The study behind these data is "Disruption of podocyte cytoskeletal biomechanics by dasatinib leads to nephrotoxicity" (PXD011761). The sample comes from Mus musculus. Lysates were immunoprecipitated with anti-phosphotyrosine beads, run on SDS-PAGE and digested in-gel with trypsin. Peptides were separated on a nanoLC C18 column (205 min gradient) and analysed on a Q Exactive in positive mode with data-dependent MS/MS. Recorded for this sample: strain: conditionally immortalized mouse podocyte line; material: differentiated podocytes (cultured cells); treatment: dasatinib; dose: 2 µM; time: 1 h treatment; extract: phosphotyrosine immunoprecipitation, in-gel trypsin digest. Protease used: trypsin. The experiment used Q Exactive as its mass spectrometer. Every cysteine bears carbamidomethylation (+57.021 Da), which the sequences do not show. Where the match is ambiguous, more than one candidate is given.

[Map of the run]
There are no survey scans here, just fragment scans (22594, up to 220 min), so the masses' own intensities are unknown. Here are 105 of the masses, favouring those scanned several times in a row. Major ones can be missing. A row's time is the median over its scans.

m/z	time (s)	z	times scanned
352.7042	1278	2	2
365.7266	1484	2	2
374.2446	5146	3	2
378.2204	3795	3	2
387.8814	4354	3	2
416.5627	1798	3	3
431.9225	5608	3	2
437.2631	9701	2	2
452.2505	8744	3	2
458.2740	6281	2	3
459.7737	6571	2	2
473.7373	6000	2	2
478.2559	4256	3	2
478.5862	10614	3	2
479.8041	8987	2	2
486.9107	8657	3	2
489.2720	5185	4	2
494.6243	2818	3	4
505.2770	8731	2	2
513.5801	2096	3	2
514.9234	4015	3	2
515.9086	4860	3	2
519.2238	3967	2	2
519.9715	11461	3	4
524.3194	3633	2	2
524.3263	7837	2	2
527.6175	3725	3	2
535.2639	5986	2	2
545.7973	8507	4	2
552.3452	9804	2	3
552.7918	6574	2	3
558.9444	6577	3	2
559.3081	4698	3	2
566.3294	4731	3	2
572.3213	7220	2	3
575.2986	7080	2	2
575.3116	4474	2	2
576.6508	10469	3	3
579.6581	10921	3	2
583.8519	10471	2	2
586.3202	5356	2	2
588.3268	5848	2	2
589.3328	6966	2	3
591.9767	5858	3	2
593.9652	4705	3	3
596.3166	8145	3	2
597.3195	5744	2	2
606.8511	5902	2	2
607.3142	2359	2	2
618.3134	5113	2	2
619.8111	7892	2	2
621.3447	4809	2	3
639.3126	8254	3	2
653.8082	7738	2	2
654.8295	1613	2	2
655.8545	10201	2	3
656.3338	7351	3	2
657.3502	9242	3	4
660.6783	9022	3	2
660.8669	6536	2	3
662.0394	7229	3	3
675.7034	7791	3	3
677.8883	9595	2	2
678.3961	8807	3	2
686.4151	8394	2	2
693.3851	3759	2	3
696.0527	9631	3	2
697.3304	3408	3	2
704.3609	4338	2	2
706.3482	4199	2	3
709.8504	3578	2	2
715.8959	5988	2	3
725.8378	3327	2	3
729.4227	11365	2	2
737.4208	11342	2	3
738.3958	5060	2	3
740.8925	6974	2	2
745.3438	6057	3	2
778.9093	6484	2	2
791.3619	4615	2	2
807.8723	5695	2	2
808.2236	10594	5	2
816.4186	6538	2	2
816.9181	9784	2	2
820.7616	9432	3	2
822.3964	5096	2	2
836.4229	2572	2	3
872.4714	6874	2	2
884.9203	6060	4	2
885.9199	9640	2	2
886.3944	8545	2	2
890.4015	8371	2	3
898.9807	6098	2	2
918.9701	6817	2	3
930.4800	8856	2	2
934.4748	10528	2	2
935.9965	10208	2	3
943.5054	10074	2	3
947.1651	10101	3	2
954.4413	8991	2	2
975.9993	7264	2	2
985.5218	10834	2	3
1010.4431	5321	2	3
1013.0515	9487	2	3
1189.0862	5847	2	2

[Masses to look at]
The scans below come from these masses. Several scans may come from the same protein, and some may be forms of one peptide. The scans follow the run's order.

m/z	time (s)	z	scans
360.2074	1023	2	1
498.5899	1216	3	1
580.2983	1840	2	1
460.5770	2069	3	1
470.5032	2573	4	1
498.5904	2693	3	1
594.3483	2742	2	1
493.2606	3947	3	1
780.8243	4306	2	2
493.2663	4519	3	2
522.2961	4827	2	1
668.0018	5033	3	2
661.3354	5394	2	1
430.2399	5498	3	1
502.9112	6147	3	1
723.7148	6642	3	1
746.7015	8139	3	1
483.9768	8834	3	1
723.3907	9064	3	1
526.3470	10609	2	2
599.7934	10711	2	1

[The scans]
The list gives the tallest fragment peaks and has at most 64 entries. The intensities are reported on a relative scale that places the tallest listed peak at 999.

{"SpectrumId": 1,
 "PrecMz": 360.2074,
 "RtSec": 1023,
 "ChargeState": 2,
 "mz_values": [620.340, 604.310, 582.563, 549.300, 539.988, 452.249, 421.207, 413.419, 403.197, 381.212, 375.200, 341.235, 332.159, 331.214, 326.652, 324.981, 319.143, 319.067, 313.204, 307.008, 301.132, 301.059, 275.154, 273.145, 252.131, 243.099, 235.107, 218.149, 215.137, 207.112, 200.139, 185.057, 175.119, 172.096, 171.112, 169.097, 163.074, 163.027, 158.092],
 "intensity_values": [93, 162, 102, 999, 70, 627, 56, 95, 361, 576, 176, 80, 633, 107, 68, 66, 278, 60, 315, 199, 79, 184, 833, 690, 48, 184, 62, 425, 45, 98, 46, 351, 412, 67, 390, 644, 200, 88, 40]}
Match: VAPAYAK
Chance of being right: 99%
Peak identities: 171.112 -> b(2) | 200.139 -> y(2)-H2O | 218.149 -> y(2) | 275.154 -> y(5)++ | 332.159 -> int(PAY) | 381.212 -> y(3) | 403.197 -> int(APAY) | 452.249 -> y(4) | 549.300 -> y(5) | 620.340 -> y(6)

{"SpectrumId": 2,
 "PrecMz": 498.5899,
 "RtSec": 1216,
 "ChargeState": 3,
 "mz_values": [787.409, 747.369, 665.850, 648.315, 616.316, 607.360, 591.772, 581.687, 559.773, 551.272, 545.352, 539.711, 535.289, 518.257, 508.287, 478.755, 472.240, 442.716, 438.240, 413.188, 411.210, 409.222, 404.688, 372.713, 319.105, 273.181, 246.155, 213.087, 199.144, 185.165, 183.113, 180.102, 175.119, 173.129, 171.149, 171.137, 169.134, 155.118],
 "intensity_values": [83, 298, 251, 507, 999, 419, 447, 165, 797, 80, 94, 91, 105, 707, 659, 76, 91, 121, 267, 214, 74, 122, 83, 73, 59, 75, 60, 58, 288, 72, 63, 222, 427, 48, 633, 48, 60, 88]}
Match: VVIM[+15.9949]CASGDTIRR
Chance of being right: 99%
Peak identities: 171.149 -> a(2) | 175.119 -> y(1) | 199.144 -> b(2) | 273.181 -> y(4)++ | 319.105 -> int(CAS) | 438.240 -> y(8)++ | 518.257 -> y(9)++ | 545.352 -> y(4) | 559.773 -> y(10)-CH4SO++ | 591.772 -> y(10)++ | 616.316 -> y(11)-CH4SO++ | 648.315 -> y(11)++ | 787.409 -> y(7)-NH3

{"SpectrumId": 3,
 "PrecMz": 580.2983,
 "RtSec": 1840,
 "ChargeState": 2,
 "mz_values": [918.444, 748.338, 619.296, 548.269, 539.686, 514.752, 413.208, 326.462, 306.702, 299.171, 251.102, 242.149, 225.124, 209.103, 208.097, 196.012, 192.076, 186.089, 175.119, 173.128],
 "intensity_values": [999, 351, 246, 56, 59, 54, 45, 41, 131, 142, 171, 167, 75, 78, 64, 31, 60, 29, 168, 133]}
Match: LQGLEANCVR
Chance of being right: 99%
Peak identities: 175.119 -> y(1) | 225.124 -> b(2)-NH3 | 242.149 -> b(2) | 299.171 -> b(3) | 514.752 -> y(9)-H2O++ | 619.296 -> y(5) | 748.338 -> y(6) | 918.444 -> y(8)

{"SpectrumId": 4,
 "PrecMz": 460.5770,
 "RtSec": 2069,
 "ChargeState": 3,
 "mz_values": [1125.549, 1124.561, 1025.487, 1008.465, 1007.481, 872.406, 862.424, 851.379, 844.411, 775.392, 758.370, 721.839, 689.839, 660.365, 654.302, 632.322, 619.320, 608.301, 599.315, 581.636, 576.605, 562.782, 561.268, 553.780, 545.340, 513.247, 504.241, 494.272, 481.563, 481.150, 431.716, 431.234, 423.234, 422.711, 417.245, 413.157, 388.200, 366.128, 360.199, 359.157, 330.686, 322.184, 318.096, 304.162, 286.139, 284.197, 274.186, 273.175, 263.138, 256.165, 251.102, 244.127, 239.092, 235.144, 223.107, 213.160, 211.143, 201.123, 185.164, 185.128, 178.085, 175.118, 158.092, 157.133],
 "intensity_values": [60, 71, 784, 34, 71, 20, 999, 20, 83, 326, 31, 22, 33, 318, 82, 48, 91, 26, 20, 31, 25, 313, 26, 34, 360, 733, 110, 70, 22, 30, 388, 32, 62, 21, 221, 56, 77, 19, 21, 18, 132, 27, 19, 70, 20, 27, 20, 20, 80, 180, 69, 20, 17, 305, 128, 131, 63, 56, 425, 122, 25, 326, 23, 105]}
Match: AALVYSDDKLER
Chance of being right: 99%
Peak identities: 157.133 -> int(AL-CO) | 158.092 -> y(1)-NH3 | 175.118 -> y(1) | 185.128 -> int(AL) | 185.164 -> int(LV-CO) | 213.160 -> int(LV) | 223.107 -> int(YS-CO) | 235.144 -> int(VY-CO) | 244.127 -> int(DK) | 251.102 -> int(YS) | 256.165 -> b(3) | 263.138 -> int(VY) | 273.175 -> y(4)++ | 284.197 -> int(ALV) | 304.162 -> y(2) | 330.686 -> y(5)++ | 359.157 -> int(DDK) | 366.128 -> int(YSD) | 388.200 -> y(6)++ | 417.245 -> y(3) | 422.711 -> y(7)-H2O++ | 431.716 -> y(7)++ | 504.241 -> y(8)-H2O++ | 513.247 -> y(8)++ | 545.340 -> y(4) | 553.780 -> y(9)-H2O++ | 562.782 -> y(9)++ | 619.320 -> y(10)++ | 660.365 -> y(5) | 758.370 -> y(6)-NH3 | 775.392 -> y(6) | 844.411 -> y(7)-H2O | 862.424 -> y(7) | 1007.481 -> y(8)-H2O | 1008.465 -> y(8)-NH3 | 1025.487 -> y(8) | 1124.561 -> y(9)

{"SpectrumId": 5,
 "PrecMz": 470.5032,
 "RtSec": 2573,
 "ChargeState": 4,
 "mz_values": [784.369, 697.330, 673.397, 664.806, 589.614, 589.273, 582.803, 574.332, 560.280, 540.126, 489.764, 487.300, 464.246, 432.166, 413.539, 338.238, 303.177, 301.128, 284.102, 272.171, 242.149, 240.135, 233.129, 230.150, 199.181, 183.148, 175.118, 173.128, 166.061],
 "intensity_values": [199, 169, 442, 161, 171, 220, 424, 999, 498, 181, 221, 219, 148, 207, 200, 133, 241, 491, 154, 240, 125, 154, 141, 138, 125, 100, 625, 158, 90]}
Match: YHMATKPYTIVSSKPR
Chance of being right: 90%
Peak identities: 175.118 -> y(1) | 230.150 -> int(TK) | 272.171 -> y(2) | 301.128 -> b(2) | 432.166 -> b(3) | 487.300 -> y(4) | 574.332 -> y(5) | 673.397 -> y(6)

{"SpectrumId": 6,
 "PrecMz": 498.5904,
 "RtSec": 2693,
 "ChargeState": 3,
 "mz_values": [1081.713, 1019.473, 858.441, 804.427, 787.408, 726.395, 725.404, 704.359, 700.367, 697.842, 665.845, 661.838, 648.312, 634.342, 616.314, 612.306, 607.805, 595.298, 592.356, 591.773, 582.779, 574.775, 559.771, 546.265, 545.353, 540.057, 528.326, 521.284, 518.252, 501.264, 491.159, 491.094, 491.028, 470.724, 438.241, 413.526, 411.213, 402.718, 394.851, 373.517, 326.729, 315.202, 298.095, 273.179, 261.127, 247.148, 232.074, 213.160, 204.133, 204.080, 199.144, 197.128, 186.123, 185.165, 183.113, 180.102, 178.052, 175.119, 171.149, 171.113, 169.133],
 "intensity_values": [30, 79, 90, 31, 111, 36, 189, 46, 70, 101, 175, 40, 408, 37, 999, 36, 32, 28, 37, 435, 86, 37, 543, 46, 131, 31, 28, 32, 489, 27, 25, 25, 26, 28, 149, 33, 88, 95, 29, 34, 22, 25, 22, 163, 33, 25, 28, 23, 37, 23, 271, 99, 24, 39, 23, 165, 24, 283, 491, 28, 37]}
Same precursor as scan 2, but 25 min later. Shared peaks include scan 2's b(2), y(1), y(4), y(4)++, y(8)++, y(9)++, y(10)++ and y(11)++.
Match: VVIM[+15.9949]CASGDTIRR
Chance of being right: 99%
Peak identities: 171.149 -> a(2) | 175.119 -> y(1) | 185.165 -> int(VI-CO) | 199.144 -> b(2) | 204.080 -> int(CA-CO) | 213.160 -> int(VI) | 232.074 -> int(CA) | 261.127 -> int(IM[+15.9949]) | 273.179 -> y(4)++ | 394.851 -> y(10)+++ | 402.718 -> y(7)++ | 438.241 -> y(8)++ | 518.252 -> y(9)++ | 528.326 -> y(4)-NH3 | 545.353 -> y(4) | 559.771 -> y(10)-CH4SO++ | 591.773 -> y(10)++ | 616.314 -> y(11)-CH4SO++ | 648.312 -> y(11)++ | 665.845 -> y(12)-CH4SO++ | 697.842 -> y(12)++ | 700.367 -> y(6)-NH3 | 787.408 -> y(7)-NH3 | 804.427 -> y(7) | 858.441 -> y(8)-NH3

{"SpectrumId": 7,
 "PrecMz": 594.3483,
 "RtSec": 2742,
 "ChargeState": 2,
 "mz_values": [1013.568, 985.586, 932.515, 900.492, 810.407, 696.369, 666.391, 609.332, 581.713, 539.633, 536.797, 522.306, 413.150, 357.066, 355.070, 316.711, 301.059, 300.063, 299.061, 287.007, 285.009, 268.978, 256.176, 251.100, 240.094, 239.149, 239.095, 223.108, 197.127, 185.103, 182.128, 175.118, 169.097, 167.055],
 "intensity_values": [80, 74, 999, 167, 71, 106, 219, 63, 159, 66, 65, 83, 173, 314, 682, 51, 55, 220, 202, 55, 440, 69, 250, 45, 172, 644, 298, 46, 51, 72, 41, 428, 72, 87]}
Match: VRPAIEYALR
Chance of being right: 90%
Peak identities: 169.097 -> int(PA) | 175.118 -> y(1) | 239.149 -> b(2)-NH3 | 256.176 -> b(2) | 522.306 -> y(4) | 666.391 -> b(6) | 900.492 -> b(8) | 932.515 -> y(8) | 985.586 -> a(9) | 1013.568 -> b(9)

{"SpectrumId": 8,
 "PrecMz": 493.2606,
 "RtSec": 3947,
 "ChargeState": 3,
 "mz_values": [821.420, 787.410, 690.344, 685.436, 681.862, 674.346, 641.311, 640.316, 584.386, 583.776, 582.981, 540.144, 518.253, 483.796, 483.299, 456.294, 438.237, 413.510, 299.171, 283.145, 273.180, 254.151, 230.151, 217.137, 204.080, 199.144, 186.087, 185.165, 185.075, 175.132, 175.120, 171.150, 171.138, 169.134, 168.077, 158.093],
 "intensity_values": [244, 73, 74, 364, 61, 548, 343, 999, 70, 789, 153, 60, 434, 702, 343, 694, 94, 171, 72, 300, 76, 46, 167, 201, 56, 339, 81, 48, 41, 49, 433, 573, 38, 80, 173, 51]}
Against scan 2, the neutral mass is about 15.99 Da lighter. The peaks in common include scan 2's b(2), y(1), y(4)++, y(8)++ and y(9)++. Shifted by that mass, divided by the ion's charge: that scan's y(10)++ to 583.776, y(11)++ to 640.316.
Match: VVIMCASGDTIRR
Chance of being right: 99%
Peak identities: 158.093 -> y(1)-NH3 | 171.150 -> a(2) | 175.120 -> y(1) | 199.144 -> b(2) | 273.180 -> y(4)++ | 438.237 -> y(8)++ | 518.253 -> y(9)++ | 583.776 -> y(10)++ | 640.316 -> y(11)++ | 674.346 -> b(6) | 787.410 -> y(7)-NH3

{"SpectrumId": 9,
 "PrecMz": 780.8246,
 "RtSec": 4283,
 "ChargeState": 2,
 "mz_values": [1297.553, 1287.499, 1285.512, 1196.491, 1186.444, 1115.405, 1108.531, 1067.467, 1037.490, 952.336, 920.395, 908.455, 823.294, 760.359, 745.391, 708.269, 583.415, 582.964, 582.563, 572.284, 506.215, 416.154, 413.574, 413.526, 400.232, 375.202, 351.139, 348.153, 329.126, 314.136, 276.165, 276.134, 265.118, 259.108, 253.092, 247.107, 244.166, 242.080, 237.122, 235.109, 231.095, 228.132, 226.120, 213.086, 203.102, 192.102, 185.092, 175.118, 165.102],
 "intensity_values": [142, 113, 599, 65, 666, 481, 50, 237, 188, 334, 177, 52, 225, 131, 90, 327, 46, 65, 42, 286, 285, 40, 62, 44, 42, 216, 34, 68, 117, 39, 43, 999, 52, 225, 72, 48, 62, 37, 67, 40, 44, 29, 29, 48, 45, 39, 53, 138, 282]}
Match: FQVAYEDSDCGNR
Chance of being right: 99%
Peak identities: 175.118 -> y(1) | 228.132 -> int(QV) | 235.109 -> int(AY) | 259.108 -> b(2)-NH3 | 276.134 -> b(2) | 375.202 -> b(3) | 506.215 -> y(4) | 708.269 -> y(6) | 823.294 -> y(7) | 952.336 -> y(8) | 1115.405 -> y(9) | 1186.444 -> y(10) | 1285.512 -> y(11)

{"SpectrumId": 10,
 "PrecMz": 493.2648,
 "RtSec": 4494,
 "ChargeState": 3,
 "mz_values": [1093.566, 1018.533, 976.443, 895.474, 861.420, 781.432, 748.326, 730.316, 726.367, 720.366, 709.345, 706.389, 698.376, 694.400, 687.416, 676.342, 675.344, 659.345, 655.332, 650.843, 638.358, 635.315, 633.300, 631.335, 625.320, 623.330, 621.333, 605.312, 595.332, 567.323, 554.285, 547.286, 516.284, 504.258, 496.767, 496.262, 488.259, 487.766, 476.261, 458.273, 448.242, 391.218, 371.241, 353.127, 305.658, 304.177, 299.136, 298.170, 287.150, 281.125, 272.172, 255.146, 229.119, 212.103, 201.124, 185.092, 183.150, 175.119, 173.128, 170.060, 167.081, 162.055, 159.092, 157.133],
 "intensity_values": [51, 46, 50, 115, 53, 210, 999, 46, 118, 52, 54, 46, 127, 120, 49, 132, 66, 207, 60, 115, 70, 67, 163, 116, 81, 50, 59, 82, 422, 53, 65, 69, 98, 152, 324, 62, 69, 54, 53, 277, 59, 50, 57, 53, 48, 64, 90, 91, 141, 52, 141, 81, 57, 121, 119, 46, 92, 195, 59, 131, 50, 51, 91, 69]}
Match: DIRTPNGLAIDHR
Chance of being right: 95%
Peak identities: 175.119 -> y(1) | 201.124 -> a(2) | 229.119 -> b(2) | 391.218 -> y(7)++ | 448.242 -> y(8)++ | 487.766 -> y(9)-H2O++ | 488.259 -> y(9)-NH3++ | 496.767 -> y(9)++ | 547.286 -> y(10)++ | 781.432 -> y(7) | 895.474 -> y(8) | 1093.566 -> y(10)

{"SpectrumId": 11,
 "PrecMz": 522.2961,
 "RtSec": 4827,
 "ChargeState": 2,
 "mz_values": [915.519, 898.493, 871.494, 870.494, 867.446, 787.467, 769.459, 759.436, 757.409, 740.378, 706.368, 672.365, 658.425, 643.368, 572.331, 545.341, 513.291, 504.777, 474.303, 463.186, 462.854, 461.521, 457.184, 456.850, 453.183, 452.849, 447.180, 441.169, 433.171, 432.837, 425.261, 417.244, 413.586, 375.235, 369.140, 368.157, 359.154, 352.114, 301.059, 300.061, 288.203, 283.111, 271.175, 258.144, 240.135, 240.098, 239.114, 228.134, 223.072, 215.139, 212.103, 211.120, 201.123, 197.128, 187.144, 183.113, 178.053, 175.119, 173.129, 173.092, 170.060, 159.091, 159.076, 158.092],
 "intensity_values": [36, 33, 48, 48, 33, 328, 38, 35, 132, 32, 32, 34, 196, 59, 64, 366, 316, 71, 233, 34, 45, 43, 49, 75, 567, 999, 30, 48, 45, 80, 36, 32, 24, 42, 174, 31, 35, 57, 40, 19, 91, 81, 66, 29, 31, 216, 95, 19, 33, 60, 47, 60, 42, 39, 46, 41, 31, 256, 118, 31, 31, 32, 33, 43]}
Match: QQELASVLR
Chance of being right: 99%
Peak identities: 158.092 -> y(1)-NH3 | 159.076 -> int(AS) | 175.119 -> y(1) | 239.114 -> b(2)-H2O | 240.098 -> b(2)-NH3 | 240.135 -> int(ASV-H2O) | 258.144 -> int(ASV) | 271.175 -> y(2)-NH3 | 288.203 -> y(2) | 368.157 -> b(3)-H2O | 369.140 -> b(3)-NH3 | 474.303 -> y(4) | 513.291 -> parent-H2O++ | 545.341 -> y(5) | 658.425 -> y(6) | 769.459 -> y(7)-H2O | 787.467 -> y(7) | 898.493 -> y(8)-NH3 | 915.519 -> y(8)

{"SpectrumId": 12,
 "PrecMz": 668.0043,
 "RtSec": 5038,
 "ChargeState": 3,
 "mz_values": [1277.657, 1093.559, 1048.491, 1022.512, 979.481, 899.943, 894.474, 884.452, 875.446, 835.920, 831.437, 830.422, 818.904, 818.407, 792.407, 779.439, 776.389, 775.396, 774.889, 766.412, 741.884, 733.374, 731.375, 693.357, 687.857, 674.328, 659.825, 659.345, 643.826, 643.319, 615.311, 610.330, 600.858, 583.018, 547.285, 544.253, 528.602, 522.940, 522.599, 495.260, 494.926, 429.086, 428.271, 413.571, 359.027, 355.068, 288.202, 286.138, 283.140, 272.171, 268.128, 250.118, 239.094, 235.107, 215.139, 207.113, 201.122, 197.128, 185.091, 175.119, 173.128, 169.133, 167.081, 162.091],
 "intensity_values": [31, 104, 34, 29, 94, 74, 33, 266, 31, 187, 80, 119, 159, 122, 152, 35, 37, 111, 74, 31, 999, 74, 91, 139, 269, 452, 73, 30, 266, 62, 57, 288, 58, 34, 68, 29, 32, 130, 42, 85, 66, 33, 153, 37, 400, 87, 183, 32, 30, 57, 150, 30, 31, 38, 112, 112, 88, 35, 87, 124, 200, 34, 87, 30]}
Match: FSPSTPVGGSIQAETDRPR
Chance of being right: 99%
Peak identities: 175.119 -> y(1) | 207.113 -> a(2) | 235.107 -> b(2) | 268.128 -> int(PST-H2O) | 272.171 -> y(2) | 286.138 -> int(PST) | 428.271 -> y(3) | 615.311 -> y(11)++ | 643.826 -> y(12)++ | 693.357 -> y(13)++ | 733.374 -> y(14)-NH3++ | 741.884 -> y(14)++ | 792.407 -> y(15)++ | 835.920 -> y(16)++ | 875.446 -> y(17)-H2O++ | 884.452 -> y(17)++

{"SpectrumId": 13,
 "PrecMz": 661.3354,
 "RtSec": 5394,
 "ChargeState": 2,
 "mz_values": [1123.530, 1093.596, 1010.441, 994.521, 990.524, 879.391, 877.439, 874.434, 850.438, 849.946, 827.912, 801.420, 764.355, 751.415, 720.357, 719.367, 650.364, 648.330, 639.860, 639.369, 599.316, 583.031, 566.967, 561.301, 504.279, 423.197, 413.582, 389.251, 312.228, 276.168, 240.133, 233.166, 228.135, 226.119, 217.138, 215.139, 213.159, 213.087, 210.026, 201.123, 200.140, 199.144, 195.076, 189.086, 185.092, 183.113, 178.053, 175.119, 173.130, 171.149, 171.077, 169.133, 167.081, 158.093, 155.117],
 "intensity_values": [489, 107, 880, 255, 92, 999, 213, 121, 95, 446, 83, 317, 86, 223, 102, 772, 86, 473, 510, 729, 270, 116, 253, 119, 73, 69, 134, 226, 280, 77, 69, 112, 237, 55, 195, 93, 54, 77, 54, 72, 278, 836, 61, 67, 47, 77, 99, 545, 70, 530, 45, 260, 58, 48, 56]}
Match: VVIMCASGDTIR
Chance of being right: 99%
Peak identities: 158.093 -> y(1)-NH3 | 171.149 -> a(2) | 175.119 -> y(1) | 199.144 -> b(2) | 213.159 -> int(VI) | 215.139 -> int(TI) | 312.228 -> b(3) | 389.251 -> y(3) | 504.279 -> y(4) | 561.301 -> y(5) | 648.330 -> y(6) | 719.367 -> y(7) | 1010.441 -> y(9) | 1123.530 -> y(10)

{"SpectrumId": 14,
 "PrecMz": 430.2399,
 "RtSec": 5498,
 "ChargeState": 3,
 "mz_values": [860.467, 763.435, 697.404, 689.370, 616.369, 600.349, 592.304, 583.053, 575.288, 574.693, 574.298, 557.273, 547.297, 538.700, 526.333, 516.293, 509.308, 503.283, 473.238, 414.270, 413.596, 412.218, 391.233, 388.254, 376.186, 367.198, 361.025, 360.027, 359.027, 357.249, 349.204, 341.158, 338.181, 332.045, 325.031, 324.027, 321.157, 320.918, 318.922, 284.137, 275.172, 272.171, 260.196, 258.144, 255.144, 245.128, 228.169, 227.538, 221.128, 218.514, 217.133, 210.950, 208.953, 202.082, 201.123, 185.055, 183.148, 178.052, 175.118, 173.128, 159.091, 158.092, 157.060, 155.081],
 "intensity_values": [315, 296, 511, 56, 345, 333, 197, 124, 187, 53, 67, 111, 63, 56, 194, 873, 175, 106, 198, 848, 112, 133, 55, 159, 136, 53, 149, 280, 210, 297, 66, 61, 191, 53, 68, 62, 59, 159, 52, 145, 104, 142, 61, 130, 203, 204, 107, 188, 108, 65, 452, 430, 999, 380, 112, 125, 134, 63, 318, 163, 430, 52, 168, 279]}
Match: SNVKYPWGPLK
Chance of being right: 99%
Peak identities: 159.091 -> immonium W | 185.055 -> b(2)-NH3 | 202.082 -> b(2) | 260.196 -> y(2) | 341.158 -> int(PWG) | 349.204 -> y(6)++ | 357.249 -> y(3) | 391.233 -> int(VKY) | 412.218 -> b(4)-NH3 | 414.270 -> y(4) | 574.298 -> b(5)-H2O | 592.304 -> b(5) | 600.349 -> y(5) | 697.404 -> y(6) | 860.467 -> y(7)
Probably mixed in: PFLDIQK (2+), giving 245.128 -> b(2) | 275.172 -> y(2) | 388.254 -> y(3) | 473.238 -> b(4) | 503.283 -> y(4) | 616.369 -> y(5) | 763.435 -> y(6)

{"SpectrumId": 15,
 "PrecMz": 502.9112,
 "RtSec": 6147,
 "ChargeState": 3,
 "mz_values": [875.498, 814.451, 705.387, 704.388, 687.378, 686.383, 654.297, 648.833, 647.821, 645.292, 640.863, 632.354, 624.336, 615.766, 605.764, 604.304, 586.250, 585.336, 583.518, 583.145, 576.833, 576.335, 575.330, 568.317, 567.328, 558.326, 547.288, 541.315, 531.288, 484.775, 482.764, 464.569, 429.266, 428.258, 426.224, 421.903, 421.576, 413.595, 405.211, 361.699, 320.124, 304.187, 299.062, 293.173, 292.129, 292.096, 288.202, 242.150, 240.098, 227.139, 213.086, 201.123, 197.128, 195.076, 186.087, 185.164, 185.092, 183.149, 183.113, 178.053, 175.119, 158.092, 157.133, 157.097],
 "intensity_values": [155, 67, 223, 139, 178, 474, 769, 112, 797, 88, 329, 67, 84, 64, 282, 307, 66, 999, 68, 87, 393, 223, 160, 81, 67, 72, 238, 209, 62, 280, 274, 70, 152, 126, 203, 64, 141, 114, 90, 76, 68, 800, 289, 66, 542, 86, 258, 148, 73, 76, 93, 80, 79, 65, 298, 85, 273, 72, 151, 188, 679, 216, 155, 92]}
Match: DPSNELEDLRYR
Chance of being right: 99%
Peak identities: 158.092 -> y(1)-NH3 | 175.119 -> y(1) | 185.092 -> a(2) | 195.076 -> b(2)-H2O | 213.086 -> b(2) | 304.187 -> y(4)++ | 361.699 -> y(5)++ | 426.224 -> y(6)++ | 464.569 -> y(11)+++ | 482.764 -> y(7)++ | 547.288 -> y(8)++ | 604.304 -> y(9)++ | 647.821 -> y(10)++ | 704.388 -> y(5)-H2O

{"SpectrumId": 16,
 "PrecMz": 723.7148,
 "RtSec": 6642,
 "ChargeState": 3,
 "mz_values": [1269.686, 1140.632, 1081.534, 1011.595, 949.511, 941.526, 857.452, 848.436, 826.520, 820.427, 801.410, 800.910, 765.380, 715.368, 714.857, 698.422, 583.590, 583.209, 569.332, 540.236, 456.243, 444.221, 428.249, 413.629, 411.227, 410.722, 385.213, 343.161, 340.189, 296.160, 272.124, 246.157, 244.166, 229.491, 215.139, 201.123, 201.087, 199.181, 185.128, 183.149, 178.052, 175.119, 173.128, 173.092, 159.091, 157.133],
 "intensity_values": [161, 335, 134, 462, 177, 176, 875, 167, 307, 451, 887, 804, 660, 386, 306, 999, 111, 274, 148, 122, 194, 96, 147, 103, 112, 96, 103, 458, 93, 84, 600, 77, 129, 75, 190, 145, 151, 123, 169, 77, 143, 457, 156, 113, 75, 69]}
Match: AAEALLATCQEGQKPEILAR
Chance of being right: 99%
Peak identities: 157.133 -> int(AL-CO) | 173.092 -> int(AT) | 175.119 -> y(1) | 185.128 -> int(AL) | 201.087 -> int(AE) | 246.157 -> y(2) | 272.124 -> b(3) | 343.161 -> b(4) | 428.249 -> a(5) | 456.243 -> b(5) | 569.332 -> b(6) | 698.422 -> y(6) | 714.857 -> y(12)++ | 765.380 -> y(13)++ | 800.910 -> y(14)++ | 801.410 -> y(14)++ isotope | 826.520 -> y(7) | 848.436 -> y(15)-H2O++ | 857.452 -> y(15)++ | 949.511 -> y(17)++ | 1011.595 -> y(9) | 1140.632 -> y(10)

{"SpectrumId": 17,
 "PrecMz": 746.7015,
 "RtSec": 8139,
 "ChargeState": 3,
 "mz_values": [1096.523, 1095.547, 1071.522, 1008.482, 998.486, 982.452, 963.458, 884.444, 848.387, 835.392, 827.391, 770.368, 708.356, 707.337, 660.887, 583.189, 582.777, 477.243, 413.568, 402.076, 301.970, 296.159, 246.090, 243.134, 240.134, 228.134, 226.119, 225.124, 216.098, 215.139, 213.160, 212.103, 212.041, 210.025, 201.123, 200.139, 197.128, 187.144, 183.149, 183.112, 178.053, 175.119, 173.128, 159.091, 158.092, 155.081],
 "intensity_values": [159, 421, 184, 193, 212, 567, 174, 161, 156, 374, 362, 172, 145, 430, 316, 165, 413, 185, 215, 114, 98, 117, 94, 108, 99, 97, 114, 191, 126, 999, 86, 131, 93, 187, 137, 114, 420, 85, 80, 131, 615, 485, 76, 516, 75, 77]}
Match: ELAGTLDGEEKLFQTESSQR
Chance of being right: 90%
Peak identities: 158.092 -> y(1)-NH3 | 175.119 -> y(1) | 215.139 -> a(2) | 216.098 -> int(SQ) | 225.124 -> b(2)-H2O | 243.134 -> b(2) | 296.159 -> b(3)-H2O | 477.243 -> y(4) | 707.337 -> y(6) | 827.391 -> y(14)++ | 835.392 -> y(7) | 982.452 -> y(8) | 998.486 -> y(18)++ | 1095.547 -> y(9)

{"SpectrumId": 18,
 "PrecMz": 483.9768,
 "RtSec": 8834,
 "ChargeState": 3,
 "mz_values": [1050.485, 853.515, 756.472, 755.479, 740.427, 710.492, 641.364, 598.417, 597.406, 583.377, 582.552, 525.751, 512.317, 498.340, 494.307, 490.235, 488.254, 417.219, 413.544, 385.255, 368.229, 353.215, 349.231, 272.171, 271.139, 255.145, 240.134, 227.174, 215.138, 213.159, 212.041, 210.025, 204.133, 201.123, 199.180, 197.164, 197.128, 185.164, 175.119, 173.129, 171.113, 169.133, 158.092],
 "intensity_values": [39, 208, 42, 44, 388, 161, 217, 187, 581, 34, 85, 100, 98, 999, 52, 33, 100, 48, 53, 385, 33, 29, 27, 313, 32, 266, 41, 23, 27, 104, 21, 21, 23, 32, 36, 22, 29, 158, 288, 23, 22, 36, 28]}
Match: AAQKIEVLVLLPR
Chance of being right: 99%
Peak identities: 158.092 -> y(1)-NH3 | 175.119 -> y(1) | 185.164 -> int(VL-CO) | 199.180 -> int(LL-CO) | 213.159 -> int(VL) | 227.174 -> int(LL) | 255.145 -> y(2)-NH3 | 271.139 -> b(3) | 272.171 -> y(2) | 368.229 -> y(3)-NH3 | 385.255 -> y(3) | 494.307 -> b(5)-H2O | 498.340 -> y(4) | 512.317 -> b(5) | 597.406 -> y(5) | 641.364 -> b(6) | 710.492 -> y(6) | 740.427 -> b(7) | 853.515 -> b(8)

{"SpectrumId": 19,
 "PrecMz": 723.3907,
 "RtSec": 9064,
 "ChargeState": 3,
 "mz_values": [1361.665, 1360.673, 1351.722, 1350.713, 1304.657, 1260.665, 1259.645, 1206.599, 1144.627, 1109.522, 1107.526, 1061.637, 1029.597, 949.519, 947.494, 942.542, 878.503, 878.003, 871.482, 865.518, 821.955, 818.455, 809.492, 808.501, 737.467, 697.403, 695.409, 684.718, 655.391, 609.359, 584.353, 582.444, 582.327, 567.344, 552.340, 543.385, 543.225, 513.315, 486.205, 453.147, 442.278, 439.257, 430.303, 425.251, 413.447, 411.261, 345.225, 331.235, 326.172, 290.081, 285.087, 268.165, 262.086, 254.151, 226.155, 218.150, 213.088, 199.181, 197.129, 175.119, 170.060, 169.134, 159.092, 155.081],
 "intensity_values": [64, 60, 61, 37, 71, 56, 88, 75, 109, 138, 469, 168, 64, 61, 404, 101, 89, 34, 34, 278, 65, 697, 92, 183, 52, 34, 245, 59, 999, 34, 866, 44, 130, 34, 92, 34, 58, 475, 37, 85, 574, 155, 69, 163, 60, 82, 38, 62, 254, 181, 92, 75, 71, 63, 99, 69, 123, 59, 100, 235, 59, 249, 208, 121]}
Match: GAKPDLILGPVCEYAAAPVAR
Chance of being right: 99%
Peak identities: 155.081 -> int(GP) | 169.134 -> int(PV-CO) | 175.119 -> y(1) | 197.129 -> int(PV) | 213.088 -> int(PD) | 226.155 -> int(KP) | 254.151 -> int(GPV) | 262.086 -> int(CE-CO) | 268.165 -> int(LGP) | 290.081 -> int(CE) | 326.172 -> int(PDL) | 345.225 -> y(3) | 425.251 -> y(4)-NH3 | 439.257 -> int(PDLI) | 442.278 -> y(4) | 453.147 -> int(CEY) | 486.205 -> int(PVCE) | 513.315 -> y(5) | 552.340 -> int(PDLIL) | 582.327 -> b(6) | 584.353 -> y(6) | 609.359 -> int(PDLILG) | 655.391 -> y(7) | 695.409 -> b(7) | 808.501 -> b(8) | 818.455 -> y(8) | 865.518 -> b(9) | 947.494 -> y(9) | 1061.637 -> b(11) | 1107.526 -> y(10) | 1206.599 -> y(11) | 1350.713 -> b(13) | 1360.673 -> y(13) | 1361.665 -> y(13) isotope

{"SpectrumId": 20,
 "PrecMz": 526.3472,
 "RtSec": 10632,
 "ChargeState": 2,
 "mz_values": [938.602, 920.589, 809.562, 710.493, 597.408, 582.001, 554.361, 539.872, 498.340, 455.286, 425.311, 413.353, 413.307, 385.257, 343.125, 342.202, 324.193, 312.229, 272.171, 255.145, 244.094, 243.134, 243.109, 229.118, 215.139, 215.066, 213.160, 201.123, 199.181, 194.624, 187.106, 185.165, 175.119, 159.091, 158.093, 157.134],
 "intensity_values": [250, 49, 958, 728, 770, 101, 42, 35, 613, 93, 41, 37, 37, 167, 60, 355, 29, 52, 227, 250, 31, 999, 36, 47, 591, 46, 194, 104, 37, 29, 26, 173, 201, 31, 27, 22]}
Relative to scan 18, the neutral mass is about 398.23 Da lighter. Shared peaks include scan 18's y(1), y(2), y(3), y(4), y(5) and y(6). Moved by the same mass: scan 18's b(6) to 243.134 (b(2) here), b(7) to 342.202 (b(3) here), b(8) to 455.286 (b(4) here).
Match: IEVLVLLPR
Chance of being right: 99%
Peak identities: 158.093 -> y(1)-NH3 | 175.119 -> y(1) | 185.165 -> int(VL-CO) | 201.123 -> int(EV-CO) | 213.160 -> int(VL) | 215.139 -> a(2) | 229.118 -> int(EV) | 243.134 -> b(2) | 255.145 -> y(2)-NH3 | 272.171 -> y(2) | 312.229 -> int(VLV) | 324.193 -> b(3)-H2O | 342.202 -> b(3) | 385.257 -> y(3) | 425.311 -> int(VLVL) | 455.286 -> b(4) | 498.340 -> y(4) | 597.408 -> y(5) | 710.493 -> y(6) | 809.562 -> y(7) | 920.589 -> y(8)-H2O | 938.602 -> y(8)

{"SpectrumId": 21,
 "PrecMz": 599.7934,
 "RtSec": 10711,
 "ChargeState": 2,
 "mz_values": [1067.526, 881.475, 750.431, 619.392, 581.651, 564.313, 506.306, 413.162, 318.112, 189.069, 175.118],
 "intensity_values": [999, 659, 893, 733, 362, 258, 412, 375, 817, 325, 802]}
Match: MGEMMLALFR
Chance of being right: 99%
Peak identities: 175.118 -> y(1) | 189.069 -> b(2) | 318.112 -> b(3) | 506.306 -> y(4) | 619.392 -> y(5) | 750.431 -> y(6) | 881.475 -> y(7) | 1067.526 -> y(9)

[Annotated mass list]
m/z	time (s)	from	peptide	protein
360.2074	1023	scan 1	VAPAYAK	Npr3
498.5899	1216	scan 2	VVIM[+15.9949]CASGDTIRR	Npr3
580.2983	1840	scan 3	LQGLEANCVR	Pbxip1
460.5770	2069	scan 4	AALVYSDDKLER	Npr3
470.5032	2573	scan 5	YHMATKPYTIVSSKPR	Ndufb6
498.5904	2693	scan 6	VVIM[+15.9949]CASGDTIRR	Npr3
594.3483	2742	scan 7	VRPAIEYALR	Npr3
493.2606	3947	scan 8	VVIMCASGDTIRR	Npr3
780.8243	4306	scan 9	FQVAYEDSDCGNR	Npr3
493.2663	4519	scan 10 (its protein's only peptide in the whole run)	DIRTPNGLAIDHR	Lrp1 (rests on one peptide)
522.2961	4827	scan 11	QQELASVLR	Pbxip1
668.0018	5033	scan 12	FSPSTPVGGSIQAETDRPR	Csf1
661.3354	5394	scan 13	VVIMCASGDTIR	Npr3
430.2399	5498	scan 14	SNVKYPWGPLK	Npr3
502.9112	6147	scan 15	DPSNELEDLRYR	Syne3
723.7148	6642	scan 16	AAEALLATCQEGQKPEILAR	Syne3
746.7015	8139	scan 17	ELAGTLDGEEKLFQTESSQR	Pbxip1
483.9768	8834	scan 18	AAQKIEVLVLLPR	Npr3
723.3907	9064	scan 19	GAKPDLILGPVCEYAAAPVAR	Npr3
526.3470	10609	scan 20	IEVLVLLPR	Npr3
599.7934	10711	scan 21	MGEMMLALFR	Npr3

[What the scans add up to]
- Scans 1, 2, 4, 6, 7, 8, 9, 13, 14, 18, 19, 20 and 21: 11 peptides of Atrial natriuretic peptide receptor 3 (Npr3, P70180). These scans cover residues 44-56, 67-76, 94-106, 120-140, 172-188, 195-206, 252-264 and 441-451 of its 536 residues.
- Scans 3, 11 and 17: 3 peptides of Pre-B-cell leukemia transcription factor-interacting protein 1 (Pbxip1, Q3TVI8). These scans cover residues 51-70, 338-347 and 608-616 of its 727 residues.
- Scans 15 and 16: 2 peptides of Nesprin-3 (Syne3, Q4FZC9). These scans cover residues 67-86 and 868-879 of its 975 residues.